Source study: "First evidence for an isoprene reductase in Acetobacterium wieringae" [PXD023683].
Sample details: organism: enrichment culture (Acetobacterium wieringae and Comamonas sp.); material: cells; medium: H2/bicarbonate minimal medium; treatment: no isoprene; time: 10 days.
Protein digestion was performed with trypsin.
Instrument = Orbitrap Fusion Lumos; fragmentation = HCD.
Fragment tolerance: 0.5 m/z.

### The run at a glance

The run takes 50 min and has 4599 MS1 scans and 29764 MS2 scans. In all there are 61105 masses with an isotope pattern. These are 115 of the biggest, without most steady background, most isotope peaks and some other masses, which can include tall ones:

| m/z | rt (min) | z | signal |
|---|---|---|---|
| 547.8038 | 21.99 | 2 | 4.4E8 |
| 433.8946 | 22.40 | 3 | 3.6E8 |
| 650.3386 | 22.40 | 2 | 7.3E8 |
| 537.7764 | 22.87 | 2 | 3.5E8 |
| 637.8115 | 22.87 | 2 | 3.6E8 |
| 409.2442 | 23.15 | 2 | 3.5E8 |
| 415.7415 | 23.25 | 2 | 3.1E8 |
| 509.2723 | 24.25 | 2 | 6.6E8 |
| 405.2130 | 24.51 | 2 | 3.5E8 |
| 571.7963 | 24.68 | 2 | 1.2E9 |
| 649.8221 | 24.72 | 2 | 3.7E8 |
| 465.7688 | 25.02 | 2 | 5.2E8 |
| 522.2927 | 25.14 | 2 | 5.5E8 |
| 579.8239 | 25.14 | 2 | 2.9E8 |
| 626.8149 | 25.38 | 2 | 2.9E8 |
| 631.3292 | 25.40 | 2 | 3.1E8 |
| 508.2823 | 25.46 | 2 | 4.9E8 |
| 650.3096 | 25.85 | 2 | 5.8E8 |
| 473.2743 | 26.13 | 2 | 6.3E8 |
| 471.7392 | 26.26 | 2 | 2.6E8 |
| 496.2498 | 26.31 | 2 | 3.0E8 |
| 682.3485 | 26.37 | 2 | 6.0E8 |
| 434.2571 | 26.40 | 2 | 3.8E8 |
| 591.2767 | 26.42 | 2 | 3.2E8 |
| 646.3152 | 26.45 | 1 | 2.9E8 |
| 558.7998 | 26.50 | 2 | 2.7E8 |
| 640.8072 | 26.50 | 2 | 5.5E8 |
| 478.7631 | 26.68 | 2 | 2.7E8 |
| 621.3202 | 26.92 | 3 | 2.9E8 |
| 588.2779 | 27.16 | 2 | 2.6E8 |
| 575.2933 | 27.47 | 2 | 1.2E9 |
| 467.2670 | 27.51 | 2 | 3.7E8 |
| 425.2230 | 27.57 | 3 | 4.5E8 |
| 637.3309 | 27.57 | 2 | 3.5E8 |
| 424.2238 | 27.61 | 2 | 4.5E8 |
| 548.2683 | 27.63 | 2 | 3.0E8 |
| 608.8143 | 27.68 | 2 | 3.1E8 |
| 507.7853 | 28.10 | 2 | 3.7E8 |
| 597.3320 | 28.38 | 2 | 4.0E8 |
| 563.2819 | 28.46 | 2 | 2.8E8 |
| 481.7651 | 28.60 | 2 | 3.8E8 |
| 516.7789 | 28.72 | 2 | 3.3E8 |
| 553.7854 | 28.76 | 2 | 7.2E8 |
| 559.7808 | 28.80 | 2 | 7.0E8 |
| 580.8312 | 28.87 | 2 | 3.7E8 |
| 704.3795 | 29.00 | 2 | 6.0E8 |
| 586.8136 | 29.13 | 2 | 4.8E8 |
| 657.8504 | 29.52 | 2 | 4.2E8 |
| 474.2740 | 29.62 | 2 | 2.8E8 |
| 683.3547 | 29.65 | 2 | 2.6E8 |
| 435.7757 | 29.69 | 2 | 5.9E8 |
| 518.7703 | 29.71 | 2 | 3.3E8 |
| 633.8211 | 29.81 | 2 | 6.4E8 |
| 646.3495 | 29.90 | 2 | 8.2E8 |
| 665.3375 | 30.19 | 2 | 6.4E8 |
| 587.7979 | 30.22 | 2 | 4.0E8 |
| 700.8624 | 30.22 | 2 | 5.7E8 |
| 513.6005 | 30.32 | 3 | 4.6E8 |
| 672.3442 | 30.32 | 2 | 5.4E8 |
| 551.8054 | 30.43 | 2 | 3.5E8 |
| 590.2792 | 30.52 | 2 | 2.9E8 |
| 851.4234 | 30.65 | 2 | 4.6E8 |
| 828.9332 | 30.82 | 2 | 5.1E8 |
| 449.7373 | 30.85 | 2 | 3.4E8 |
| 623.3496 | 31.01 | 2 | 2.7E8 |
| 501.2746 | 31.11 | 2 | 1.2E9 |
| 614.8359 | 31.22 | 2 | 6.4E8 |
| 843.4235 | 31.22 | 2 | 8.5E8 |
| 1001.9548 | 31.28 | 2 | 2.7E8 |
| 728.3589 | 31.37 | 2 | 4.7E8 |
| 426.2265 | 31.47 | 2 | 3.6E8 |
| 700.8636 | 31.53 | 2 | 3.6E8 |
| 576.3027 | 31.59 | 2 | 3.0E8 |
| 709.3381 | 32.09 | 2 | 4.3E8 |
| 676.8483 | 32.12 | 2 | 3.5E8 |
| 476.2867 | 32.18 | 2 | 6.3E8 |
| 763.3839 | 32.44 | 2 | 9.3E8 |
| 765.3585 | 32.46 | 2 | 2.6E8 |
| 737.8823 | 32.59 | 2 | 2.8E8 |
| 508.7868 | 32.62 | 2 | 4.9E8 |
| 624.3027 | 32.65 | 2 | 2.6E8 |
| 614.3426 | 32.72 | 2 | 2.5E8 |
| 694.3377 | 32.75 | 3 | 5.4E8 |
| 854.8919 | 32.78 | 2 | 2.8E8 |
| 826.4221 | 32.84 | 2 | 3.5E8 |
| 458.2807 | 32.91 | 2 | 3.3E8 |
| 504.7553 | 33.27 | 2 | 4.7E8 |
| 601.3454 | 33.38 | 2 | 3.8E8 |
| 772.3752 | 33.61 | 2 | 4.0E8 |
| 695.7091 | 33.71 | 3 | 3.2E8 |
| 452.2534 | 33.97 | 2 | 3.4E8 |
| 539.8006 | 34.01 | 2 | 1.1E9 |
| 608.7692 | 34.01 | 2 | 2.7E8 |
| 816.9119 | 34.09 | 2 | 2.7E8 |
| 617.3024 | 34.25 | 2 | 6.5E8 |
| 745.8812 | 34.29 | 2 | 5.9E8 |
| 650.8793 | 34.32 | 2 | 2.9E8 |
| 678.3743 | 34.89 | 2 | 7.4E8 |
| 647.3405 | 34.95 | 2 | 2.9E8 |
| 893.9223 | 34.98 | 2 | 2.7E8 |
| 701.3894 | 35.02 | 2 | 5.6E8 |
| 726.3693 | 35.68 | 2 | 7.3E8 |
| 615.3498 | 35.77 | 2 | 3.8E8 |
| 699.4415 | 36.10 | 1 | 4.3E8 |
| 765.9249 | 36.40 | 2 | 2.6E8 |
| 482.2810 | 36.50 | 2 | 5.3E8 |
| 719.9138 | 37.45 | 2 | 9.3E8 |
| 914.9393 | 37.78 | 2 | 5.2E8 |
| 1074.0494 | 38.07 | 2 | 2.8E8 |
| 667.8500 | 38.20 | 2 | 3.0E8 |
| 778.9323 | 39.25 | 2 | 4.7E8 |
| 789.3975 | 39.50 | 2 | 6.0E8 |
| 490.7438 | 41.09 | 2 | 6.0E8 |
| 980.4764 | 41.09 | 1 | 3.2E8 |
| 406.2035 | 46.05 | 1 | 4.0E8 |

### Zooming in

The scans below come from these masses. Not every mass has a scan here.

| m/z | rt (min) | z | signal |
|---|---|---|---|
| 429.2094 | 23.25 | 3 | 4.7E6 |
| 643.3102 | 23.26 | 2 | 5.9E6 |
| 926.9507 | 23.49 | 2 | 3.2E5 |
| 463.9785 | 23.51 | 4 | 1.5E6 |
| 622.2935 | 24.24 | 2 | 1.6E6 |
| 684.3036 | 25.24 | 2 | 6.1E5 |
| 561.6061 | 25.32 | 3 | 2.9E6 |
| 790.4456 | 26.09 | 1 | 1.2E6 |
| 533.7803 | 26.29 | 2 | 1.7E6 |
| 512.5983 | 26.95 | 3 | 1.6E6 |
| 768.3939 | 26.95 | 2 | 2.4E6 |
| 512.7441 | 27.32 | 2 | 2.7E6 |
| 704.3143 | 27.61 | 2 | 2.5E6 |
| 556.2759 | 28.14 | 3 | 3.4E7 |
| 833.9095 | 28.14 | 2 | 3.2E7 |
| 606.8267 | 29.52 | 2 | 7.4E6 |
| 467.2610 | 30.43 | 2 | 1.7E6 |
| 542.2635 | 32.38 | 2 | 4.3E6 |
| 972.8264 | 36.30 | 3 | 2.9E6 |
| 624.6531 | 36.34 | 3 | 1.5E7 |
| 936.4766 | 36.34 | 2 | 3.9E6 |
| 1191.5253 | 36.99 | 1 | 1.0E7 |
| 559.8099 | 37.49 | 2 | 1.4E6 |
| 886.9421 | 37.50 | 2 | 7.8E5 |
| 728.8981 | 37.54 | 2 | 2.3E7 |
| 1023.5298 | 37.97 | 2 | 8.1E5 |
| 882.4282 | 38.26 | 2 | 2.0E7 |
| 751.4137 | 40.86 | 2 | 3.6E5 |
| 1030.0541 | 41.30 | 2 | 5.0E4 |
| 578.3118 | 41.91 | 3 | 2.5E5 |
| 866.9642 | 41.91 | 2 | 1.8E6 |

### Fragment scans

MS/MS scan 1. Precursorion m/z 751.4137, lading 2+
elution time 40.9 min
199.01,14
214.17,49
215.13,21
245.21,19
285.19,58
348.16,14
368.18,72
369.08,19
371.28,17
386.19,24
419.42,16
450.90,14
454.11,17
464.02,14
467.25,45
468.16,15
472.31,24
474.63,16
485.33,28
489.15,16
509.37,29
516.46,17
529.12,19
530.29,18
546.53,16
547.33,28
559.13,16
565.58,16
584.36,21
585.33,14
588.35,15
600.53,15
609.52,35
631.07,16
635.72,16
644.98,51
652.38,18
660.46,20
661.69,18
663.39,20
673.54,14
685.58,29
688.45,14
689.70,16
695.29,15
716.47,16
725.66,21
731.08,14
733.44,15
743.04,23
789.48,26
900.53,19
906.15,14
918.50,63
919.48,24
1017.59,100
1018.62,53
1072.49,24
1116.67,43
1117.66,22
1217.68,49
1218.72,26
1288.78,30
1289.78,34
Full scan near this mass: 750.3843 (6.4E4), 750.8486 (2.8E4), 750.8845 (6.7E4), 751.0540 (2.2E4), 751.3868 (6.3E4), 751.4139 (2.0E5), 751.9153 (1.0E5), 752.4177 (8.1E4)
Best hit: (+43.01)-AVATVVEELKANSK
How sure: 0.85
Fragment matches: 348.16 y_3, 547.33 y_5, 660.46 y_6, 789.48 y_7, 918.50 y_8, 1017.59 y_9, 509.37 y_9++, 1116.67 y_10, 559.13 y_10++, 1217.68 y_11, 609.52 y_11++, 1288.78 y_12, 644.98 y_12++, 214.17 b_2, 285.19 b_3, 386.19 b_4, 485.33 b_5, 584.36 b_6, 900.53 y_8-H2O, 368.18 b_4-H2O, 467.25 b_5-H2O, 369.08 b_4-H2O isotope, 468.16 b_5-H2O isotope, 919.48 y_8 isotope, 1018.62 y_9 isotope, 1117.66 y_10 isotope, 1218.72 y_11 isotope

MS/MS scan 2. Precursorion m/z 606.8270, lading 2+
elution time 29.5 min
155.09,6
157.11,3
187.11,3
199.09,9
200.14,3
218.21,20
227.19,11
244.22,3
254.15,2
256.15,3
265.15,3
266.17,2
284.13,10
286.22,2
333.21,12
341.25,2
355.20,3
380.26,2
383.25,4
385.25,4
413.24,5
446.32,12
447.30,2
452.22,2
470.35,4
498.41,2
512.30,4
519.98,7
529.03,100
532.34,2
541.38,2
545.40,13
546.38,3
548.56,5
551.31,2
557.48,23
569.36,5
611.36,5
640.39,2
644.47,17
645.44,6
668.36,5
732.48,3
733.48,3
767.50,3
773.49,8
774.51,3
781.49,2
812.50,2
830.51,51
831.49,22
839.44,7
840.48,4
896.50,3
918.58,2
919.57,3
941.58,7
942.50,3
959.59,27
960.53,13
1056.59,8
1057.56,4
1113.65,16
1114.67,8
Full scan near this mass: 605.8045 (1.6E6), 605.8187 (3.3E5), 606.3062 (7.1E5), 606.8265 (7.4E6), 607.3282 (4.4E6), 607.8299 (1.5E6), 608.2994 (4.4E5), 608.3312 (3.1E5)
Best hit: VGPEGEVVIDAK
How sure: 0.99
Fragment matches: 218.21 y_2, 333.21 y_3, 446.32 y_4, 545.40 y_5, 644.47 y_6, 773.49 y_7, 830.51 y_8, 959.59 y_9, 1056.59 y_10, 529.03 y_10++, 1113.65 y_11, 557.48 y_11++, 157.11 b_2, 254.15 b_3, 383.25 b_4, 569.36 b_6, 668.36 b_7, 767.50 b_8, 812.50 y_8-H2O, 941.58 y_9-H2O, 551.31 b_6-H2O, 355.20 a_4, 640.39 a_7, 447.30 y_4 isotope, 546.38 y_5 isotope, 645.44 y_6 isotope, 774.51 y_7 isotope, 831.49 y_8 isotope, 960.53 y_9 isotope, 1057.56 y_10 isotope, 1114.67 y_11 isotope

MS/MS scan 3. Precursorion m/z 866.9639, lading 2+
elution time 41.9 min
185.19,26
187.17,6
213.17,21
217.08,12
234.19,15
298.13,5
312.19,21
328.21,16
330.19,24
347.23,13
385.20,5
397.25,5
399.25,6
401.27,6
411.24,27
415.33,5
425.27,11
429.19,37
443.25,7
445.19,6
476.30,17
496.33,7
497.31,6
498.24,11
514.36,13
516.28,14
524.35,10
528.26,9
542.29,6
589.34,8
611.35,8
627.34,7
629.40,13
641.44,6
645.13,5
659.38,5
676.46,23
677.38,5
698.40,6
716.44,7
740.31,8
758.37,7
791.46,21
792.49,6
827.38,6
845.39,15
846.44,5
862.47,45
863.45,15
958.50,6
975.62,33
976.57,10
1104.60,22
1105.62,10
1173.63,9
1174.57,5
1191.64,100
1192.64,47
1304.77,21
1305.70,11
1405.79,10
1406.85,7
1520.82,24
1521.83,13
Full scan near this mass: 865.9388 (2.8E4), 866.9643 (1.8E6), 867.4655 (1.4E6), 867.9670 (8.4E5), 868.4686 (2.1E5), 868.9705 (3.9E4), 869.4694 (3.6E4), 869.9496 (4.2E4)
Best hit: VLDTISEIADSLEISK
How sure: 0.99
Fragment matches: 234.19 y_2, 347.23 y_3, 476.30 y_4, 589.34 y_5, 676.46 y_6, 791.46 y_7, 862.47 y_8, 975.62 y_9, 1104.60 y_10, 1191.64 y_11, 1304.77 y_12, 1405.79 y_13, 1520.82 y_14, 213.17 b_2, 328.21 b_3, 429.19 b_4, 542.29 b_5, 629.40 b_6, 758.37 b_7, 217.08 y_2-NH3, 330.19 y_3-NH3, 659.38 y_6-NH3, 845.39 y_8-NH3, 958.50 y_9-NH3, 1173.63 y_11-H2O, 411.24 b_4-H2O, 524.35 b_5-H2O, 611.35 b_6-H2O, 740.31 b_7-H2O, 185.19 a_2, 401.27 a_4, 514.36 a_5, 677.38 y_6 isotope, 792.49 y_7 isotope, 846.44 y_8-NH3 isotope, 863.45 y_8 isotope, 976.57 y_9 isotope, 1105.62 y_10 isotope, 1192.64 y_11 isotope, 1305.70 y_12 isotope, 1406.85 y_13 isotope, 1521.83 y_14 isotope

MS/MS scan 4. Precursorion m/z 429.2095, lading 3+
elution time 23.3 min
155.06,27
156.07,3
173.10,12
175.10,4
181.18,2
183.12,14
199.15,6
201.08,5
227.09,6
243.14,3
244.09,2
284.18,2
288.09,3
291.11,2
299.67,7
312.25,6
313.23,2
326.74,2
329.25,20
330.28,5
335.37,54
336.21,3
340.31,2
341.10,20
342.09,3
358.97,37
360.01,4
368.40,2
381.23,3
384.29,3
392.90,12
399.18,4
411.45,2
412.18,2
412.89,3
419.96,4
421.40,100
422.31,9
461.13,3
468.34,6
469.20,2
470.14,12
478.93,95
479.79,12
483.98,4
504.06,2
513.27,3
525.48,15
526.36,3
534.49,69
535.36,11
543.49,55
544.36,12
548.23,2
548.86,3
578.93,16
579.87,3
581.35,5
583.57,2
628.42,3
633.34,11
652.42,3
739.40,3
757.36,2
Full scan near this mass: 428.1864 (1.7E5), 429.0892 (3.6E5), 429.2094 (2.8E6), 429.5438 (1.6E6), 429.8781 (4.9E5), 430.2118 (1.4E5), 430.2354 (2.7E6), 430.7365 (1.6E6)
Best hit: EAEDGDALRPGR
How sure: 0.99
Fragment matches: 175.10 y_1, 329.25 y_3, 335.37 y_6++, 392.90 y_7++, 421.40 y_8++, 478.93 y_9++, 543.49 y_10++, 578.93 y_11++, 201.08 b_2, 534.49 y_10-H2O++, 183.12 b_2-H2O, 173.10 a_2

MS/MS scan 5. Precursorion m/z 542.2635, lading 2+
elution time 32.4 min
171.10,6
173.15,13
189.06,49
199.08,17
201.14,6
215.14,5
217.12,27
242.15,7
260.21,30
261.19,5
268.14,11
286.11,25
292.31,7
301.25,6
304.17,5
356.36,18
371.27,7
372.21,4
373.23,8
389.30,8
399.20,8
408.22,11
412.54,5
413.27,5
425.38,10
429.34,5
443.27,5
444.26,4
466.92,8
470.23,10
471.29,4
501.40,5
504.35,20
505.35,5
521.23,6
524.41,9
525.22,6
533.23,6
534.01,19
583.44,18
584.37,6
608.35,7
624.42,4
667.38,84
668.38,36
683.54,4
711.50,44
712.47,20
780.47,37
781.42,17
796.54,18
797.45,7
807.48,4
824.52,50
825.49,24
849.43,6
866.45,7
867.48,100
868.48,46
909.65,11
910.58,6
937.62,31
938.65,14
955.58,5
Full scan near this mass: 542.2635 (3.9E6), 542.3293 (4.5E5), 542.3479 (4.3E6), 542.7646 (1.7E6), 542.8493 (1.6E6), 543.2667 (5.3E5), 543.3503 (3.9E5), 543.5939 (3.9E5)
Best hit: DTSLYDELK
How sure: 0.99
Fragment matches: 260.21 y_2, 389.30 y_3, 504.35 y_4, 667.38 y_5, 780.47 y_6, 867.48 y_7, 217.12 b_2, 304.17 b_3, 824.52 b_7, 937.62 b_8, 242.15 y_2-H2O, 371.27 y_3-H2O, 849.43 y_7-H2O, 425.38 y_7-H2O++, 199.08 b_2-H2O, 286.11 b_3-H2O, 399.20 b_4-H2O, 189.06 a_2, 505.35 y_4 isotope, 668.38 y_5 isotope, 781.42 y_6 isotope, 825.49 b_7 isotope, 868.48 y_7 isotope, 938.65 b_8 isotope

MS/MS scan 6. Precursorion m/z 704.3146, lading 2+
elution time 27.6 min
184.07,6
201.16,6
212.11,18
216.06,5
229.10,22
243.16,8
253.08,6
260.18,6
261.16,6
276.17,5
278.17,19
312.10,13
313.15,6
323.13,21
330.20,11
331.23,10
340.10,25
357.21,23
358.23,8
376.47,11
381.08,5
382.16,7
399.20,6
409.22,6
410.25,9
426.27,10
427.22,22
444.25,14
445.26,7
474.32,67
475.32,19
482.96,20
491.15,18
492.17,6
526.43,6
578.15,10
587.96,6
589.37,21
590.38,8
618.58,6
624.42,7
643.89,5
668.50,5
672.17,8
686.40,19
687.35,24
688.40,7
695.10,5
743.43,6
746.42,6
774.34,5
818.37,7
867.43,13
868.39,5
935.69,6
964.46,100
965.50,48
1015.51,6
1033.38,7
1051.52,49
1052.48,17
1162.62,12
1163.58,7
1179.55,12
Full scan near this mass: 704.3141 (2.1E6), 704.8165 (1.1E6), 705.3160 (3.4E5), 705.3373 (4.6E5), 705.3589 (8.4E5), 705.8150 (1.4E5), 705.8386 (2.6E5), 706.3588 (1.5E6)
Best hit: NNQSPYDDPVMK
How sure: 0.99
Fragment matches: 278.17 y_2, 474.32 y_4, 589.37 y_5, 867.43 y_7, 964.46 y_8, 482.96 y_8++, 1051.52 y_9, 526.43 y_9++, 1179.55 y_10, 229.10 b_2, 357.21 b_3, 444.25 b_4, 260.18 y_2-H2O, 1162.62 y_10-NH3, 212.11 b_2-NH3, 340.10 b_3-NH3, 426.27 b_4-H2O, 427.22 b_4-NH3, 201.16 a_2, 686.40 y_6-H2O or b_6-H2O, 687.35 b_6-NH3 or y_6-NH3, 358.23 b_3 isotope, 475.32 y_4 isotope, 590.38 y_5 isotope, 868.39 y_7 isotope, 965.50 y_8 isotope, 1052.48 y_9 isotope, 1163.58 y_10-NH3 isotope

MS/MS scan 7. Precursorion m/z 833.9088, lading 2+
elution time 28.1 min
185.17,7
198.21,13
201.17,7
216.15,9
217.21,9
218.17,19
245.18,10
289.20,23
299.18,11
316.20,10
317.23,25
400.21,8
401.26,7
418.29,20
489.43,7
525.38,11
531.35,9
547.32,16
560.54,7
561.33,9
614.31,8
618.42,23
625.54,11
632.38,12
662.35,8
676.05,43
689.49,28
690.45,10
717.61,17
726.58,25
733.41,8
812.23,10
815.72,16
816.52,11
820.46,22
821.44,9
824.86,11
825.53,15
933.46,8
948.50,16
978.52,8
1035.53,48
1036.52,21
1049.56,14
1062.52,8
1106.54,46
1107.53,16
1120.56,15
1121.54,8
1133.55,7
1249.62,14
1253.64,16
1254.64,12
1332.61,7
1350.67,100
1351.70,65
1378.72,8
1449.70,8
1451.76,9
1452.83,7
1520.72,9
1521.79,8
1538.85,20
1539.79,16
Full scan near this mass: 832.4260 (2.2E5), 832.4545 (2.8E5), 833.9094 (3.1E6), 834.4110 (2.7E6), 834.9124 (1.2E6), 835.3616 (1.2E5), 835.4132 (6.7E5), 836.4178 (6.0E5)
Best hit: KSTPFASQMAAEEAAK
How sure: 0.99
Fragment matches: 218.17 y_2, 418.29 y_4, 547.32 y_5, 618.42 y_6, 689.49 y_7, 820.46 y_8, 948.50 y_9, 1035.53 y_10, 1106.54 y_11, 1253.64 y_12, 1350.67 y_13, 676.05 y_13++, 1451.76 y_14, 726.58 y_14++, 1538.85 y_15, 216.15 b_2, 317.23 b_3, 561.33 b_5, 632.38 b_6, 978.52 b_9, 1049.56 b_10, 525.38 b_10++, 1120.56 b_11, 1249.62 b_12, 625.54 b_12++, 1378.72 b_13, 1449.70 b_14, 1520.72 b_15, 201.17 y_2-NH3, 400.21 y_4-H2O, 1332.61 y_13-H2O, 198.21 b_2-H2O, 299.18 b_3-H2O, 614.31 b_6-H2O, 289.20 y_3 or a_3, 824.86 p-H2O++, 690.45 y_7 isotope, 821.44 y_8 isotope, 1036.52 y_10 isotope, 1107.53 y_11 isotope, 1121.54 b_11 isotope, 1254.64 y_12 isotope, 1351.70 y_13 isotope, 1452.83 y_14 isotope, 1539.79 y_15 isotope

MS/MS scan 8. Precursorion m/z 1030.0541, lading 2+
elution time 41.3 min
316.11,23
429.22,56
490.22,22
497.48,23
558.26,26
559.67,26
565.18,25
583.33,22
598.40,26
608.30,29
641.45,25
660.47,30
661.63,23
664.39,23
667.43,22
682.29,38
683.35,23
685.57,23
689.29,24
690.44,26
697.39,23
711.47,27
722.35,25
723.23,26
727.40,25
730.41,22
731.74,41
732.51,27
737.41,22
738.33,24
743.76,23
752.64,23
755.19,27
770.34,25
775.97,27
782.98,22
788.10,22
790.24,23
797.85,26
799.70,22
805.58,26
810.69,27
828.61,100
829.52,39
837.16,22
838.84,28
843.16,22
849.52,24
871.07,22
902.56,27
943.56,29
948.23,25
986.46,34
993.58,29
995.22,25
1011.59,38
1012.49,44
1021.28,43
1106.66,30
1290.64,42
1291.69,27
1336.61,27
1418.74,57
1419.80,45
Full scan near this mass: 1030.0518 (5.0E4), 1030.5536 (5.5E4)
Best hit: IDAELVGAALYDPATLAEVK
How sure: 0.70
Fragment matches: 660.47 y_6, 731.74 y_7, 828.61 y_8, 943.56 y_9, 1106.66 y_10, 1290.64 y_12, 1418.74 y_14, 429.22 b_4, 641.45 b_6, 1021.28 p-H2O++, 829.52 y_8 isotope, 1291.69 y_12 isotope, 1419.80 y_14 isotope

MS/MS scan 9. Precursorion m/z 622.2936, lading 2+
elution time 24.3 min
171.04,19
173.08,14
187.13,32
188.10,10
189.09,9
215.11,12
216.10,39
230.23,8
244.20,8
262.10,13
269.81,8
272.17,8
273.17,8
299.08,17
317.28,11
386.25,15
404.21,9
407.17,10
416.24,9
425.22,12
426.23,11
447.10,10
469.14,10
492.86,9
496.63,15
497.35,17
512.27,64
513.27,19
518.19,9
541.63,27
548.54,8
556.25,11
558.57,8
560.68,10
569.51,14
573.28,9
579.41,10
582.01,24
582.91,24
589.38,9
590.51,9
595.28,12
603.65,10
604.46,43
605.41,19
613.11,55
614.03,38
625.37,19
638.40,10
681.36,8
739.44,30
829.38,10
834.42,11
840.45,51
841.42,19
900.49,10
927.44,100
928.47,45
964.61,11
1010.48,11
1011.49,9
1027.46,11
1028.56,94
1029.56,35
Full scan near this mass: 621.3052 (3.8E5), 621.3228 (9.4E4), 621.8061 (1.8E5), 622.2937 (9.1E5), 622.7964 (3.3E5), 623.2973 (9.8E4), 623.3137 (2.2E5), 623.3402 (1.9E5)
Best hit: SGATSTNISYDK
How sure: 0.99
Fragment matches: 262.10 y_2, 425.22 y_3, 512.27 y_4, 625.37 y_5, 739.44 y_6, 840.45 y_7, 927.44 y_8, 1028.56 y_9, 216.10 b_3, 317.28 b_4, 404.21 b_5, 244.20 y_2-H2O, 1010.48 y_9-H2O, 299.08 b_4-H2O, 386.25 b_5-H2O, 613.11 p-H2O++, 513.27 y_4 isotope, 841.42 y_7 isotope, 928.47 y_8 isotope, 1029.56 y_9 isotope

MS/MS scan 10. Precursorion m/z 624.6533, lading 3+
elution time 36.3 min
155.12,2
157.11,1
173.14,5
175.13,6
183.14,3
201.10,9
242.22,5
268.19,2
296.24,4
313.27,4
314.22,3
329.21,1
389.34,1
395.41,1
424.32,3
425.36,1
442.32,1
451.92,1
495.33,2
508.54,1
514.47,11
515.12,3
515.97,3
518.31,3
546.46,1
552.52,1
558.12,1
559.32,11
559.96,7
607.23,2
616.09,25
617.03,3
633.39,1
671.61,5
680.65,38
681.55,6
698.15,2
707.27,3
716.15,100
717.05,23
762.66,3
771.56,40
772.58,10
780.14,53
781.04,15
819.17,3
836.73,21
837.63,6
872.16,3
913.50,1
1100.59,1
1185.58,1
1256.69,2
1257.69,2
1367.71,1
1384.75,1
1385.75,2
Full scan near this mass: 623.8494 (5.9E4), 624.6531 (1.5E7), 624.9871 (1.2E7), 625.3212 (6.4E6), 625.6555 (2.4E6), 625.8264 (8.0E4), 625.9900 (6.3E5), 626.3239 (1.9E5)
Best hit: EALQAELSQLRDEVDR
How sure: 0.99
Fragment matches: 175.13 y_1, 518.31 y_4, 515.97 y_8++, 559.32 y_9++, 616.09 y_10++, 680.65 y_11++, 716.15 y_12++, 780.14 y_13++, 836.73 y_14++, 872.16 y_15++, 201.10 b_2, 514.47 y_13-H2O+++, 183.14 b_2-H2O, 296.24 b_3-H2O, 424.32 b_4-H2O, 495.33 b_5-H2O, 173.14 a_2, 425.36 b_4-H2O isotope

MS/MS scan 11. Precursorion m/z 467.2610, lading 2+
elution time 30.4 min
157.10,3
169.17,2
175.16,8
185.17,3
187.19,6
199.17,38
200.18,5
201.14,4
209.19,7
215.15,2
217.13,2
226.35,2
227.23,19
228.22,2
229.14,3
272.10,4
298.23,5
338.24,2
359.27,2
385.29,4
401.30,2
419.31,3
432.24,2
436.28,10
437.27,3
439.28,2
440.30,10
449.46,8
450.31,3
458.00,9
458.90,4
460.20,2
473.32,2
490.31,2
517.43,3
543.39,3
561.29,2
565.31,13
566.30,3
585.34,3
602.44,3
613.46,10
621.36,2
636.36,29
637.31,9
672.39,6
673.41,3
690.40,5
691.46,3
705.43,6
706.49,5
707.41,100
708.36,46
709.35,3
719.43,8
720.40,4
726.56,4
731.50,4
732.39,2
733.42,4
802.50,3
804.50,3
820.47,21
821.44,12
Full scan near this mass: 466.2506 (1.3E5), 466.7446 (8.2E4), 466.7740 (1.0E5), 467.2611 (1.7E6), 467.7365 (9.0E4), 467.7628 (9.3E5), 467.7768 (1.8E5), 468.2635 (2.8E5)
Best hit: LLAAEFNR
How sure: 0.95
Fragment matches: 175.16 y_1, 436.28 y_3, 565.31 y_4, 636.36 y_5, 707.41 y_6, 820.47 y_7, 227.23 b_2, 298.23 b_3, 157.10 y_1-H2O, 690.40 y_6-NH3, 802.50 y_7-H2O, 209.19 b_2-H2O, 199.17 a_2, 437.27 y_3 isotope, 566.30 y_4 isotope, 637.31 y_5 isotope, 708.36 y_6 isotope, 821.44 y_7 isotope

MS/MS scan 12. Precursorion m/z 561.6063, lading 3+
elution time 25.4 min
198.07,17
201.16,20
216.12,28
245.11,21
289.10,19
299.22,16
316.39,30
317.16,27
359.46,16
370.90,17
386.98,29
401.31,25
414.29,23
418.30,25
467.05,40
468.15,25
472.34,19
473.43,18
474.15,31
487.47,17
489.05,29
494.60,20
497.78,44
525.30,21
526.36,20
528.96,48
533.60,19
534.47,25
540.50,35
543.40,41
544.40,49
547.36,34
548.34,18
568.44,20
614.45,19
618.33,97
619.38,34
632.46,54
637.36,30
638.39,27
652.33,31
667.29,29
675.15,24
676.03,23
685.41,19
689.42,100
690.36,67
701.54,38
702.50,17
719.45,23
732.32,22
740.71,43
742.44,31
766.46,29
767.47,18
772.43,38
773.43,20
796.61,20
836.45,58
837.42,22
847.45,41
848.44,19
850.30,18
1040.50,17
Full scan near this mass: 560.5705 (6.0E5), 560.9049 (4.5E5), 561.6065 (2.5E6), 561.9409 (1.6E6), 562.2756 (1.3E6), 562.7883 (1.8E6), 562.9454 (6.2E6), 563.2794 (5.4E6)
Compared with scan 7, this peptide measures about 15.99 Da heavier. Shared peaks include scan 7's b_2, b_6, y_4, y_5, y_6 and y_7. Shifted by that mass, divided by the ion's charge: that scan's b_10++ to 533.60, y_8 to 836.45.
Best hit: KSTPFASQM(+15.99)AAEEAAK
How sure: 0.99
Fragment matches: 418.30 y_4, 547.36 y_5, 618.33 y_6, 689.42 y_7, 836.45 y_8, 216.12 b_2, 414.29 b_4, 632.46 b_6, 719.45 b_7, 847.45 b_8, 497.78 b_9++, 533.60 b_10++, 201.16 y_2-NH3, 401.31 y_4-NH3, 299.22 b_3-H2O, 614.45 b_6-H2O, 289.10 y_3 or a_3, 619.38 y_6 isotope, 837.42 y_8 isotope, 848.44 b_8 isotope

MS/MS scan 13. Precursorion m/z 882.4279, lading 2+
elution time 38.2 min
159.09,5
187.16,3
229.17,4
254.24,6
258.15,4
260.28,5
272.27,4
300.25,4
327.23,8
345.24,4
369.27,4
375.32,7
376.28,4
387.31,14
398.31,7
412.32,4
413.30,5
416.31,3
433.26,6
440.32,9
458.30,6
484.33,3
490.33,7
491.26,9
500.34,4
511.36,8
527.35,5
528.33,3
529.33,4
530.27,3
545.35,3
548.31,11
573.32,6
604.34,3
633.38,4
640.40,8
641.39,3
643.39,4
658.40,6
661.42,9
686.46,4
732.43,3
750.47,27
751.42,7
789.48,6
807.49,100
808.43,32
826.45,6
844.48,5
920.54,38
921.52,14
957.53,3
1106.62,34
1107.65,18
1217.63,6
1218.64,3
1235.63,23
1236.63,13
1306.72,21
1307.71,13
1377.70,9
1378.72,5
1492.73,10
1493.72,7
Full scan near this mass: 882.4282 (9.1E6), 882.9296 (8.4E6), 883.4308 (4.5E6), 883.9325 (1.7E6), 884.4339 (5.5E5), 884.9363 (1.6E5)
Best hit: GTIDAAEWIGPYDDLK
How sure: 0.99
Fragment matches: 260.28 y_2, 375.32 y_3, 490.33 y_4, 750.47 y_6, 807.49 y_7, 920.54 y_8, 1106.62 y_9, 1235.63 y_10, 1306.72 y_11, 1377.70 y_12, 1492.73 y_13, 272.27 b_3, 387.31 b_4, 458.30 b_5, 529.33 b_6, 658.40 b_7, 844.48 b_8, 957.53 b_9, 732.43 y_6-H2O, 789.48 y_7-H2O, 1217.63 y_10-H2O, 254.24 b_3-H2O, 369.27 b_4-H2O, 440.32 b_5-H2O, 511.36 b_6-H2O, 640.40 b_7-H2O, 826.45 b_8-H2O, 751.42 y_6 isotope, 808.43 y_7 isotope, 921.52 y_8 isotope, 1107.65 y_9 isotope, 1236.63 y_10 isotope, 1307.71 y_11 isotope, 1378.72 y_12 isotope, 1493.72 y_13 isotope

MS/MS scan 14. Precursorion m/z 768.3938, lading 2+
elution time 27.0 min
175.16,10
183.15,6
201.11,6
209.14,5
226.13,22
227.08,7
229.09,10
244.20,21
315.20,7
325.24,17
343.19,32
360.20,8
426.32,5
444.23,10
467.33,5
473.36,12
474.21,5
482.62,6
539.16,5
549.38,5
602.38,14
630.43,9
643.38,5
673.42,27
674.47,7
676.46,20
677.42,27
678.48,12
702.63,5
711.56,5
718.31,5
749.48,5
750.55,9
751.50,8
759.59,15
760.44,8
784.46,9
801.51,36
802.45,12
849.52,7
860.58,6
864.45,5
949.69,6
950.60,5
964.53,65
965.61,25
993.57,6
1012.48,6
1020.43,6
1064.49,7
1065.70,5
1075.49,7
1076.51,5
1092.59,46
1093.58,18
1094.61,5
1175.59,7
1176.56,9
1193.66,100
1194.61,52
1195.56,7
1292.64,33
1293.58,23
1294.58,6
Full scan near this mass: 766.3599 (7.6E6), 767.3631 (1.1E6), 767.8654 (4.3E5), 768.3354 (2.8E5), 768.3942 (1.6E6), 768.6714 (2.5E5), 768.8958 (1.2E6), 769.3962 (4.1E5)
Best hit: DKVTQYQAEINAR
How sure: 0.99
Fragment matches: 175.16 y_1, 360.20 y_3, 473.36 y_4, 602.38 y_5, 673.42 y_6, 801.51 y_7, 964.53 y_8, 1092.59 y_9, 1193.66 y_10, 1292.64 y_11, 244.20 b_2, 343.19 b_3, 444.23 b_4, 1176.56 b_10, 229.09 y_2-NH3, 784.46 y_7-NH3, 1075.49 y_9-NH3, 1175.59 y_10-H2O, 226.13 b_2-H2O, 325.24 b_3-H2O, 426.32 b_4-H2O, 718.31 b_6-NH3, 315.20 a_3, 759.59 p-H2O++, 674.47 y_6 isotope, 802.45 y_7 isotope, 965.61 y_8 isotope, 1076.51 y_9-NH3 isotope, 1093.58 y_9 isotope, 1194.61 y_10 isotope, 1293.58 y_11 isotope

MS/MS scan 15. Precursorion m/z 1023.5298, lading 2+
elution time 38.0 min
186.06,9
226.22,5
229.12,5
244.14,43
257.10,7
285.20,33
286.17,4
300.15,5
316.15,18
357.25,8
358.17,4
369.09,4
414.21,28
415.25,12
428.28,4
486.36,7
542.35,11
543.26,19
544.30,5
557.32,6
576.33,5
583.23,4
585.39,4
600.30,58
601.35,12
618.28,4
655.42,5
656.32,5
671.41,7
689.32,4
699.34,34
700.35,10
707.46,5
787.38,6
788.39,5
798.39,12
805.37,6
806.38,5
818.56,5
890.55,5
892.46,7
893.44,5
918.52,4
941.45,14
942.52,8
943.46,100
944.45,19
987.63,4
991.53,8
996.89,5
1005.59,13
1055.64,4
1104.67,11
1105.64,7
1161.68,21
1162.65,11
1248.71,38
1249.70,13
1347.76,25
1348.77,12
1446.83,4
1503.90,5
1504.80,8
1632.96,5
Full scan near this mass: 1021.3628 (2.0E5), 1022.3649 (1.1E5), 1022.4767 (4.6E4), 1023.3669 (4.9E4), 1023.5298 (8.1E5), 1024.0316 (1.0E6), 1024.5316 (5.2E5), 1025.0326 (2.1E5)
Best hit: (+43.01)-AAVEEGVVSGGGTAYINAIPK
How sure: 0.90
Fragment matches: 244.14 y_2, 357.25 y_3, 428.28 y_4, 542.35 y_5, 655.42 y_6, 818.56 y_7, 1104.67 y_11, 1161.68 y_12, 1248.71 y_13, 1347.76 y_14, 1446.83 y_15, 1503.90 y_16, 1632.96 y_17, 186.06 b_2, 285.20 b_3, 414.21 b_4, 543.26 b_5, 600.30 b_6, 699.34 b_7, 798.39 b_8, 942.52 b_10, 1504.80 b_16, 226.22 y_2-H2O, 583.23 b_6-NH3, 257.10 a_3, 671.41 a_7, 544.30 b_5 isotope, 601.35 b_6 isotope, 700.35 b_7 isotope, 1105.64 y_11 isotope, 1162.65 y_12 isotope, 1249.70 y_13 isotope, 1348.77 y_14 isotope

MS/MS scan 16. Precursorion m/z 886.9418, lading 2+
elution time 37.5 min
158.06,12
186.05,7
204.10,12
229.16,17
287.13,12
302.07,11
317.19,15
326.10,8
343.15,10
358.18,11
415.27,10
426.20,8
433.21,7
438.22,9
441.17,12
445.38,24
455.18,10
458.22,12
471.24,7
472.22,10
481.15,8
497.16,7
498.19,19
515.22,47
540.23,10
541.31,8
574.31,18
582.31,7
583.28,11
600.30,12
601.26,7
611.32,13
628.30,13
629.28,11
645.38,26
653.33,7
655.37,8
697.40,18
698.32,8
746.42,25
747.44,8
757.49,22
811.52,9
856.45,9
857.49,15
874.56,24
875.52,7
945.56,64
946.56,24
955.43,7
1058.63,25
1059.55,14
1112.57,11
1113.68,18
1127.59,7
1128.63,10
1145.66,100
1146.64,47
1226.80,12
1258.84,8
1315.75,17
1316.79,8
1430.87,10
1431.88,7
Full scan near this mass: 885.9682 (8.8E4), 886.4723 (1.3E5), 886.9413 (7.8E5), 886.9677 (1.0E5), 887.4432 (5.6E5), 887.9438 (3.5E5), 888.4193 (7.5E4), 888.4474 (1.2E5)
Best hit: (+43.01)-NANDGISLAQTAEGALGK
How sure: 0.60
Fragment matches: 204.10 y_2, 317.19 y_3, 445.38 y_5, 574.31 y_6, 645.38 y_7, 746.42 y_8, 874.56 y_9, 945.56 y_10, 1058.63 y_11, 1145.66 y_12, 1258.84 y_13, 1315.75 y_14, 1430.87 y_15, 158.06 b_1, 229.16 b_2, 343.15 b_3, 458.22 b_4, 515.22 b_5, 628.30 b_6, 186.05 y_2-H2O, 856.45 y_9-H2O, 857.49 y_9-NH3, 1127.59 y_12-H2O, 326.10 b_3-NH3, 441.17 b_4-NH3, 497.16 b_5-H2O, 498.19 b_5-NH3, 611.32 b_6-NH3, 697.40 b_7-H2O, 811.52 b_8-NH3, 600.30 a_6, 1128.63 b_11 or y_12-NH3, 747.44 y_8 isotope, 875.52 y_9 isotope, 946.56 y_10 isotope, 1059.55 y_11 isotope, 1146.64 y_12 isotope, 1316.79 y_14 isotope, 1431.88 y_15 isotope

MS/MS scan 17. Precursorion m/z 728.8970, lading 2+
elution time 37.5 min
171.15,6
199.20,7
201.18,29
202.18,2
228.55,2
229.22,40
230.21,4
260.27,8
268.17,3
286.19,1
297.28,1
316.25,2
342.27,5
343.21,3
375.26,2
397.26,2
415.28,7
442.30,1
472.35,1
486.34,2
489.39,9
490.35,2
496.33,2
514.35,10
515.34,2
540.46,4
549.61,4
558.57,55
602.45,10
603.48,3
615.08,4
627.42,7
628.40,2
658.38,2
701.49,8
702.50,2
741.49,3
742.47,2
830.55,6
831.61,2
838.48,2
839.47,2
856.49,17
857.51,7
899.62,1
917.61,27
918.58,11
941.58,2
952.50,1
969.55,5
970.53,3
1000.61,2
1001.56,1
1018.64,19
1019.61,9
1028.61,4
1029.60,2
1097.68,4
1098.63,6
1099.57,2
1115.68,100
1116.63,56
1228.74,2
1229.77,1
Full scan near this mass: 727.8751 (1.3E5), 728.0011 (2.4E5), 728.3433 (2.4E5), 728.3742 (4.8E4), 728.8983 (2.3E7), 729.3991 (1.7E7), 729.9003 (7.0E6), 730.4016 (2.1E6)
Best hit: DLIPTSEVINDIK
How sure: 0.99
Fragment matches: 260.27 y_2, 375.26 y_3, 489.39 y_4, 602.45 y_5, 701.49 y_6, 830.55 y_7, 917.61 y_8, 1018.64 y_9, 1115.68 y_10, 558.57 y_10++, 615.08 y_11++, 229.22 b_2, 342.27 b_3, 540.46 b_5, 627.42 b_6, 1000.61 y_9-H2O, 1097.68 y_10-H2O, 1098.63 y_10-NH3, 201.18 a_2, 490.35 y_4 isotope, 603.48 y_5 isotope, 628.40 b_6 isotope, 702.50 y_6 isotope, 831.61 y_7 isotope, 918.58 y_8 isotope, 1019.61 y_9 isotope, 1099.57 y_10-NH3 isotope, 1116.63 y_10 isotope

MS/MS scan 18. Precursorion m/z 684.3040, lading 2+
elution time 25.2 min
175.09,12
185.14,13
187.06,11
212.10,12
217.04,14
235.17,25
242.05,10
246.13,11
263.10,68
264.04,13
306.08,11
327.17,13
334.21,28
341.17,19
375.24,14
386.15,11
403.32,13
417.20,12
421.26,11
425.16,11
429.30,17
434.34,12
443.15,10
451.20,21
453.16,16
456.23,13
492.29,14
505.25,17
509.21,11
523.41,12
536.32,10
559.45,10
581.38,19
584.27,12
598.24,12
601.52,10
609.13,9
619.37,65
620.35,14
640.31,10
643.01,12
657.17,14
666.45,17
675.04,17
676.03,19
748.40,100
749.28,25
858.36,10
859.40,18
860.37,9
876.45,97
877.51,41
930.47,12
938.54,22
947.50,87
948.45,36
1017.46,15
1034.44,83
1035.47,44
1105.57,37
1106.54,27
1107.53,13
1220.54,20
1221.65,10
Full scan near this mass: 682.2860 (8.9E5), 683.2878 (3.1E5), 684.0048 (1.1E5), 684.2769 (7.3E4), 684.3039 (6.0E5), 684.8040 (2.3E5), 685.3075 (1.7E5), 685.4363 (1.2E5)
Best hit: FDASAQENAQMR
How sure: 0.99
Fragment matches: 175.09 y_1, 434.34 y_3, 505.25 y_4, 619.37 y_5, 748.40 y_6, 876.45 y_7, 947.50 y_8, 1034.44 y_9, 1105.57 y_10, 1220.54 y_11, 263.10 b_2, 334.21 b_3, 421.26 b_4, 492.29 b_5, 417.20 y_3-NH3, 859.40 y_7-NH3, 930.47 y_8-NH3, 1017.46 y_9-NH3, 235.17 a_2, 306.08 y_2 or a_3, 860.37 y_7-NH3 isotope, 877.51 y_7 isotope, 948.45 y_8 isotope, 1035.47 y_9 isotope, 1106.54 y_10 isotope, 1221.65 y_11 isotope

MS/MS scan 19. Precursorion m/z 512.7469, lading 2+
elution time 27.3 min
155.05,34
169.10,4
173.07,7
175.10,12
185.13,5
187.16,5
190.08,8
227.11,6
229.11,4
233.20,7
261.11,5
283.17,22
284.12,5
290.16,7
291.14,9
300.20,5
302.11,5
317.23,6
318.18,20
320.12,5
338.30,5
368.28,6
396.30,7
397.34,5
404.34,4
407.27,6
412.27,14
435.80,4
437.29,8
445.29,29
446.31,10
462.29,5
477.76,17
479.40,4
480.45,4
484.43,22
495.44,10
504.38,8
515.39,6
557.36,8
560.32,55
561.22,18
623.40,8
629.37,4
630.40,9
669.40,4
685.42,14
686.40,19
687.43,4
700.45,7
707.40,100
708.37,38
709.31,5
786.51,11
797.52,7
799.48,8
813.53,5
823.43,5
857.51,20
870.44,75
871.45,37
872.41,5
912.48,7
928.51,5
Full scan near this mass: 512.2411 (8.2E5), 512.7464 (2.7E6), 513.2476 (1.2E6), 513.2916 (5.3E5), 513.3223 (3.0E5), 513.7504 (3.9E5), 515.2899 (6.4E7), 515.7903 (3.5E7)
Best hit: GPYFDQAAR
How sure: 0.99
Fragment matches: 175.10 y_1, 317.23 y_3, 445.29 y_4, 560.32 y_5, 707.40 y_6, 870.44 y_7, 435.80 y_7++, 484.43 y_8++, 155.05 b_2, 318.18 b_3, 229.11 y_2-NH3, 290.16 a_3, 437.29 a_4, 446.31 y_4 isotope, 561.22 y_5 isotope, 871.45 y_7 isotope

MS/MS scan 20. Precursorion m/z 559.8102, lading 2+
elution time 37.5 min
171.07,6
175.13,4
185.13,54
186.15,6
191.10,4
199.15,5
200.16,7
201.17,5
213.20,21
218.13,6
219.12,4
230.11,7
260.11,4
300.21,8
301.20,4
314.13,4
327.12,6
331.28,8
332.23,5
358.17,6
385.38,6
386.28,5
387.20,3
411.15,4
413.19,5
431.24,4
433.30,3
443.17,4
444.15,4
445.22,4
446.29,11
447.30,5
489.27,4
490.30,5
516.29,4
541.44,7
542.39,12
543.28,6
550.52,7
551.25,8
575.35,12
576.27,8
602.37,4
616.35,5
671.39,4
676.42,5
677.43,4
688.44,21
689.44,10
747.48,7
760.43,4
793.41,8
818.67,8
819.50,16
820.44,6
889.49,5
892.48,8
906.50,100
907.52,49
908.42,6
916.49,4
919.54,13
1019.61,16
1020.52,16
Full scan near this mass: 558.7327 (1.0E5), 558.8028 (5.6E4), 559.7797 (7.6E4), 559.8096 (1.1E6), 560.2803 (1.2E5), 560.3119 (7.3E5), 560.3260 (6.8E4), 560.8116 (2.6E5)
Best hit: VLSMLEDLAK
How sure: 0.99
Fragment matches: 218.13 y_2, 331.28 y_3, 446.29 y_4, 575.35 y_5, 688.44 y_6, 819.50 y_7, 906.50 y_8, 1019.61 y_9, 213.20 b_2, 300.21 b_3, 431.24 b_4, 200.16 y_2-H2O, 671.39 y_6-NH3, 889.49 y_8-NH3, 413.19 b_4-H2O, 185.13 a_2, 760.43 a_7, 689.44 y_6 isotope, 820.44 y_7 isotope, 907.52 y_8 isotope

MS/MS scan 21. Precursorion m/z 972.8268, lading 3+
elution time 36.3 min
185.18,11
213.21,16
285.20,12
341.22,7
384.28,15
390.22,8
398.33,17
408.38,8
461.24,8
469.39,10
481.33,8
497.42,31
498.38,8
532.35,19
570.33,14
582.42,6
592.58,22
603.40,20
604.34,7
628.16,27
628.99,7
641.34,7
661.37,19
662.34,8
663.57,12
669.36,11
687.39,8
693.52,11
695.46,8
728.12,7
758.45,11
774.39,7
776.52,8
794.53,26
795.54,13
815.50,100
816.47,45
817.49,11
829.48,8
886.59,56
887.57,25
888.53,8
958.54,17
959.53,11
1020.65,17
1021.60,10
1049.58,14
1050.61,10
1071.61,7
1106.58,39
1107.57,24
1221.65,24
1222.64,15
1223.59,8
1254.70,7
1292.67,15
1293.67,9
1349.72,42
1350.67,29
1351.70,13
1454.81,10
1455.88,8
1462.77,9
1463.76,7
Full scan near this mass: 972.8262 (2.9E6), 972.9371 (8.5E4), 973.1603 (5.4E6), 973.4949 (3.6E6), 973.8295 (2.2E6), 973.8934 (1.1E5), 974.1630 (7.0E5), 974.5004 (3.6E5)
Best hit: VIVGGAPVTPEYAAEIGADGYAPDAGSAAVK
How sure: 0.99
Fragment matches: 532.35 y_6, 603.40 y_7, 815.50 y_9, 886.59 y_10, 1049.58 y_11, 1106.58 y_12, 1221.65 y_13, 1292.67 y_14, 1349.72 y_15, 1462.77 y_16, 213.21 b_2, 497.42 b_6, 693.52 b_8, 794.53 b_9, 1020.65 b_11, 592.58 b_12++, 1254.70 b_13, 663.57 b_14++, 1454.81 b_15, 728.12 b_15++, 776.52 b_9-H2O, 185.18 a_2, 341.22 a_4, 469.39 a_6, 498.38 b_6 isotope, 604.34 y_7 isotope, 795.54 b_9 isotope, 816.47 y_9 isotope, 887.57 y_10 isotope, 1021.60 b_11 isotope, 1050.61 y_11 isotope, 1107.57 y_12 isotope, 1222.64 y_13 isotope, 1293.67 y_14 isotope, 1350.67 y_15 isotope, 1455.88 b_15 isotope, 1463.76 y_16 isotope

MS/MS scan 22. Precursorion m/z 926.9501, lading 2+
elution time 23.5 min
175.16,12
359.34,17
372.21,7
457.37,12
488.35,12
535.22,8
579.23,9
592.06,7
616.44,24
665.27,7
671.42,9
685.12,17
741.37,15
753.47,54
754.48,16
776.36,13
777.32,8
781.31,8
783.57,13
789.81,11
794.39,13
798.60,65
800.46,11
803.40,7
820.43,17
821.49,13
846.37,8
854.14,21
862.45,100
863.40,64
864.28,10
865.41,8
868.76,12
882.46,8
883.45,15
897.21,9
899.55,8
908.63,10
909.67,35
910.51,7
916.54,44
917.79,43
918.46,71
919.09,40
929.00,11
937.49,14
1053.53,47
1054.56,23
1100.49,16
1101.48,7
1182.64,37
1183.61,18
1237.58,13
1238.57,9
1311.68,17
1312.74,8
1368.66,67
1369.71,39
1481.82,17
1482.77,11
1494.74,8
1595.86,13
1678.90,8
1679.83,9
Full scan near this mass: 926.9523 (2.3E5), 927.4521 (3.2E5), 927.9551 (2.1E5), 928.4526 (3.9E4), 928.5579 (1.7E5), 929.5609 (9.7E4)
Best hit: KENLGEEHYHQEALR
How sure: 0.99
Fragment matches: 175.16 y_1, 359.34 y_3, 488.35 y_4, 616.44 y_5, 753.47 y_6, 916.54 y_7, 1053.53 y_8, 1182.64 y_9, 592.06 y_9++, 1311.68 y_10, 1368.66 y_11, 685.12 y_11++, 1481.82 y_12, 741.37 y_12++, 1595.86 y_13, 798.60 y_13++, 372.21 b_3, 671.42 b_6, 800.46 b_7, 937.49 b_8, 1100.49 b_9, 1237.58 b_10, 1494.74 b_12, 783.57 b_13++, 1678.90 b_14, 899.55 y_7-NH3, 854.14 y_14-H2O++, 457.37 a_4, 917.79 p-H2O++, 754.48 y_6 isotope, 1054.56 y_8 isotope, 1101.48 b_9 isotope, 1183.61 y_9 isotope, 1238.57 b_10 isotope, 1312.74 y_10 isotope, 1369.71 y_11 isotope, 1482.77 y_12 isotope, 1679.83 b_14 isotope

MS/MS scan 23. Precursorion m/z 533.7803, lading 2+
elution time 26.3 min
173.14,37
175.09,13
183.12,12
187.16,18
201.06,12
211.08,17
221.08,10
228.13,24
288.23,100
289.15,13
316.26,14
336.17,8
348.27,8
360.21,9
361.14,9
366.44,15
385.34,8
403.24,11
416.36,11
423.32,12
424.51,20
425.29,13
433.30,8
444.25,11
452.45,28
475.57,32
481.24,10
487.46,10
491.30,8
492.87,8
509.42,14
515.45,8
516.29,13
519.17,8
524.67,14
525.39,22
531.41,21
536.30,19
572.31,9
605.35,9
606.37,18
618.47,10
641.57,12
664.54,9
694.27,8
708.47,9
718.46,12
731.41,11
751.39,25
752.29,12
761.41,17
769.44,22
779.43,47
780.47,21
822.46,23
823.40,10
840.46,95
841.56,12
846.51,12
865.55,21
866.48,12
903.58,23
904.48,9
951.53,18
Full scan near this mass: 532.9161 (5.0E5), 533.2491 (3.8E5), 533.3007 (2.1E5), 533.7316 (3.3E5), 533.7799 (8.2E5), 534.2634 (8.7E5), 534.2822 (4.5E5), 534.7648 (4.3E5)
Best hit: YGDSLKDIR
How sure: 0.99
Fragment matches: 175.09 y_1, 288.23 y_2, 403.24 y_3, 531.41 y_4, 731.41 y_6, 366.44 y_6++, 846.51 y_7, 903.58 y_8, 452.45 y_8++, 221.08 b_2, 336.17 b_3, 536.30 b_5, 779.43 b_7, 385.34 y_3-H2O, 761.41 b_7-H2O, 780.47 b_7 isotope, 904.48 y_8 isotope

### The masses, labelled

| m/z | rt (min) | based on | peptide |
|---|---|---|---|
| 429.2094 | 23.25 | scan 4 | EAEDGDALRPGR |
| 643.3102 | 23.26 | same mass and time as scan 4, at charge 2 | EAEDGDALRPGR |
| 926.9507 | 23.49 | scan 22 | KENLGEEHYHQEALR |
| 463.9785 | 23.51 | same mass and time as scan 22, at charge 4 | KENLGEEHYHQEALR |
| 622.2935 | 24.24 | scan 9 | SGATSTNISYDK |
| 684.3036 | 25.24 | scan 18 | FDASAQENAQMR |
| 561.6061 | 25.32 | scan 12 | KSTPFASQM(+15.99)AAEEAAK |
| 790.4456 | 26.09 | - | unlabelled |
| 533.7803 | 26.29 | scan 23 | YGDSLKDIR |
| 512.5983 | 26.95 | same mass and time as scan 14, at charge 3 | DKVTQYQAEINAR |
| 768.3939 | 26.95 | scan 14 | DKVTQYQAEINAR |
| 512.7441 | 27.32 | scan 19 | GPYFDQAAR |
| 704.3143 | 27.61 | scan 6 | NNQSPYDDPVMK |
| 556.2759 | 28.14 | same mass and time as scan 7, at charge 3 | KSTPFASQMAAEEAAK |
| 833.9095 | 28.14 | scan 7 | KSTPFASQMAAEEAAK |
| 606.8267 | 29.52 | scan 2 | VGPEGEVVIDAK |
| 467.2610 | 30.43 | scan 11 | LLAAEFNR |
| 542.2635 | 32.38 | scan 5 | DTSLYDELK |
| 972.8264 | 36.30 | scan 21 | VIVGGAPVTPEYAAEIGADGYAPDAGSAAVK |
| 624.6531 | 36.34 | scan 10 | EALQAELSQLRDEVDR |
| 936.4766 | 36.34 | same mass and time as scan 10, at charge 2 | EALQAELSQLRDEVDR |
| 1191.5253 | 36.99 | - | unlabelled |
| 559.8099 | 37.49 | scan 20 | VLSMLEDLAK |
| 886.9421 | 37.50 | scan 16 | (+43.01)-NANDGISLAQTAEGALGK (uncertain) |
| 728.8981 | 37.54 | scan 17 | DLIPTSEVINDIK |
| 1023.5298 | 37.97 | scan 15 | (+43.01)-AAVEEGVVSGGGTAYINAIPK |
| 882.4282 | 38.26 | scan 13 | GTIDAAEWIGPYDDLK |
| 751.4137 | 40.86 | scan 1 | (+43.01)-AVATVVEELKANSK |
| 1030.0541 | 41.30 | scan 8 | IDAELVGAALYDPATLAEVK (uncertain) |
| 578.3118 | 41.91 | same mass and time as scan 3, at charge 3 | VLDTISEIADSLEISK |
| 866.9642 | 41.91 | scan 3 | VLDTISEIADSLEISK |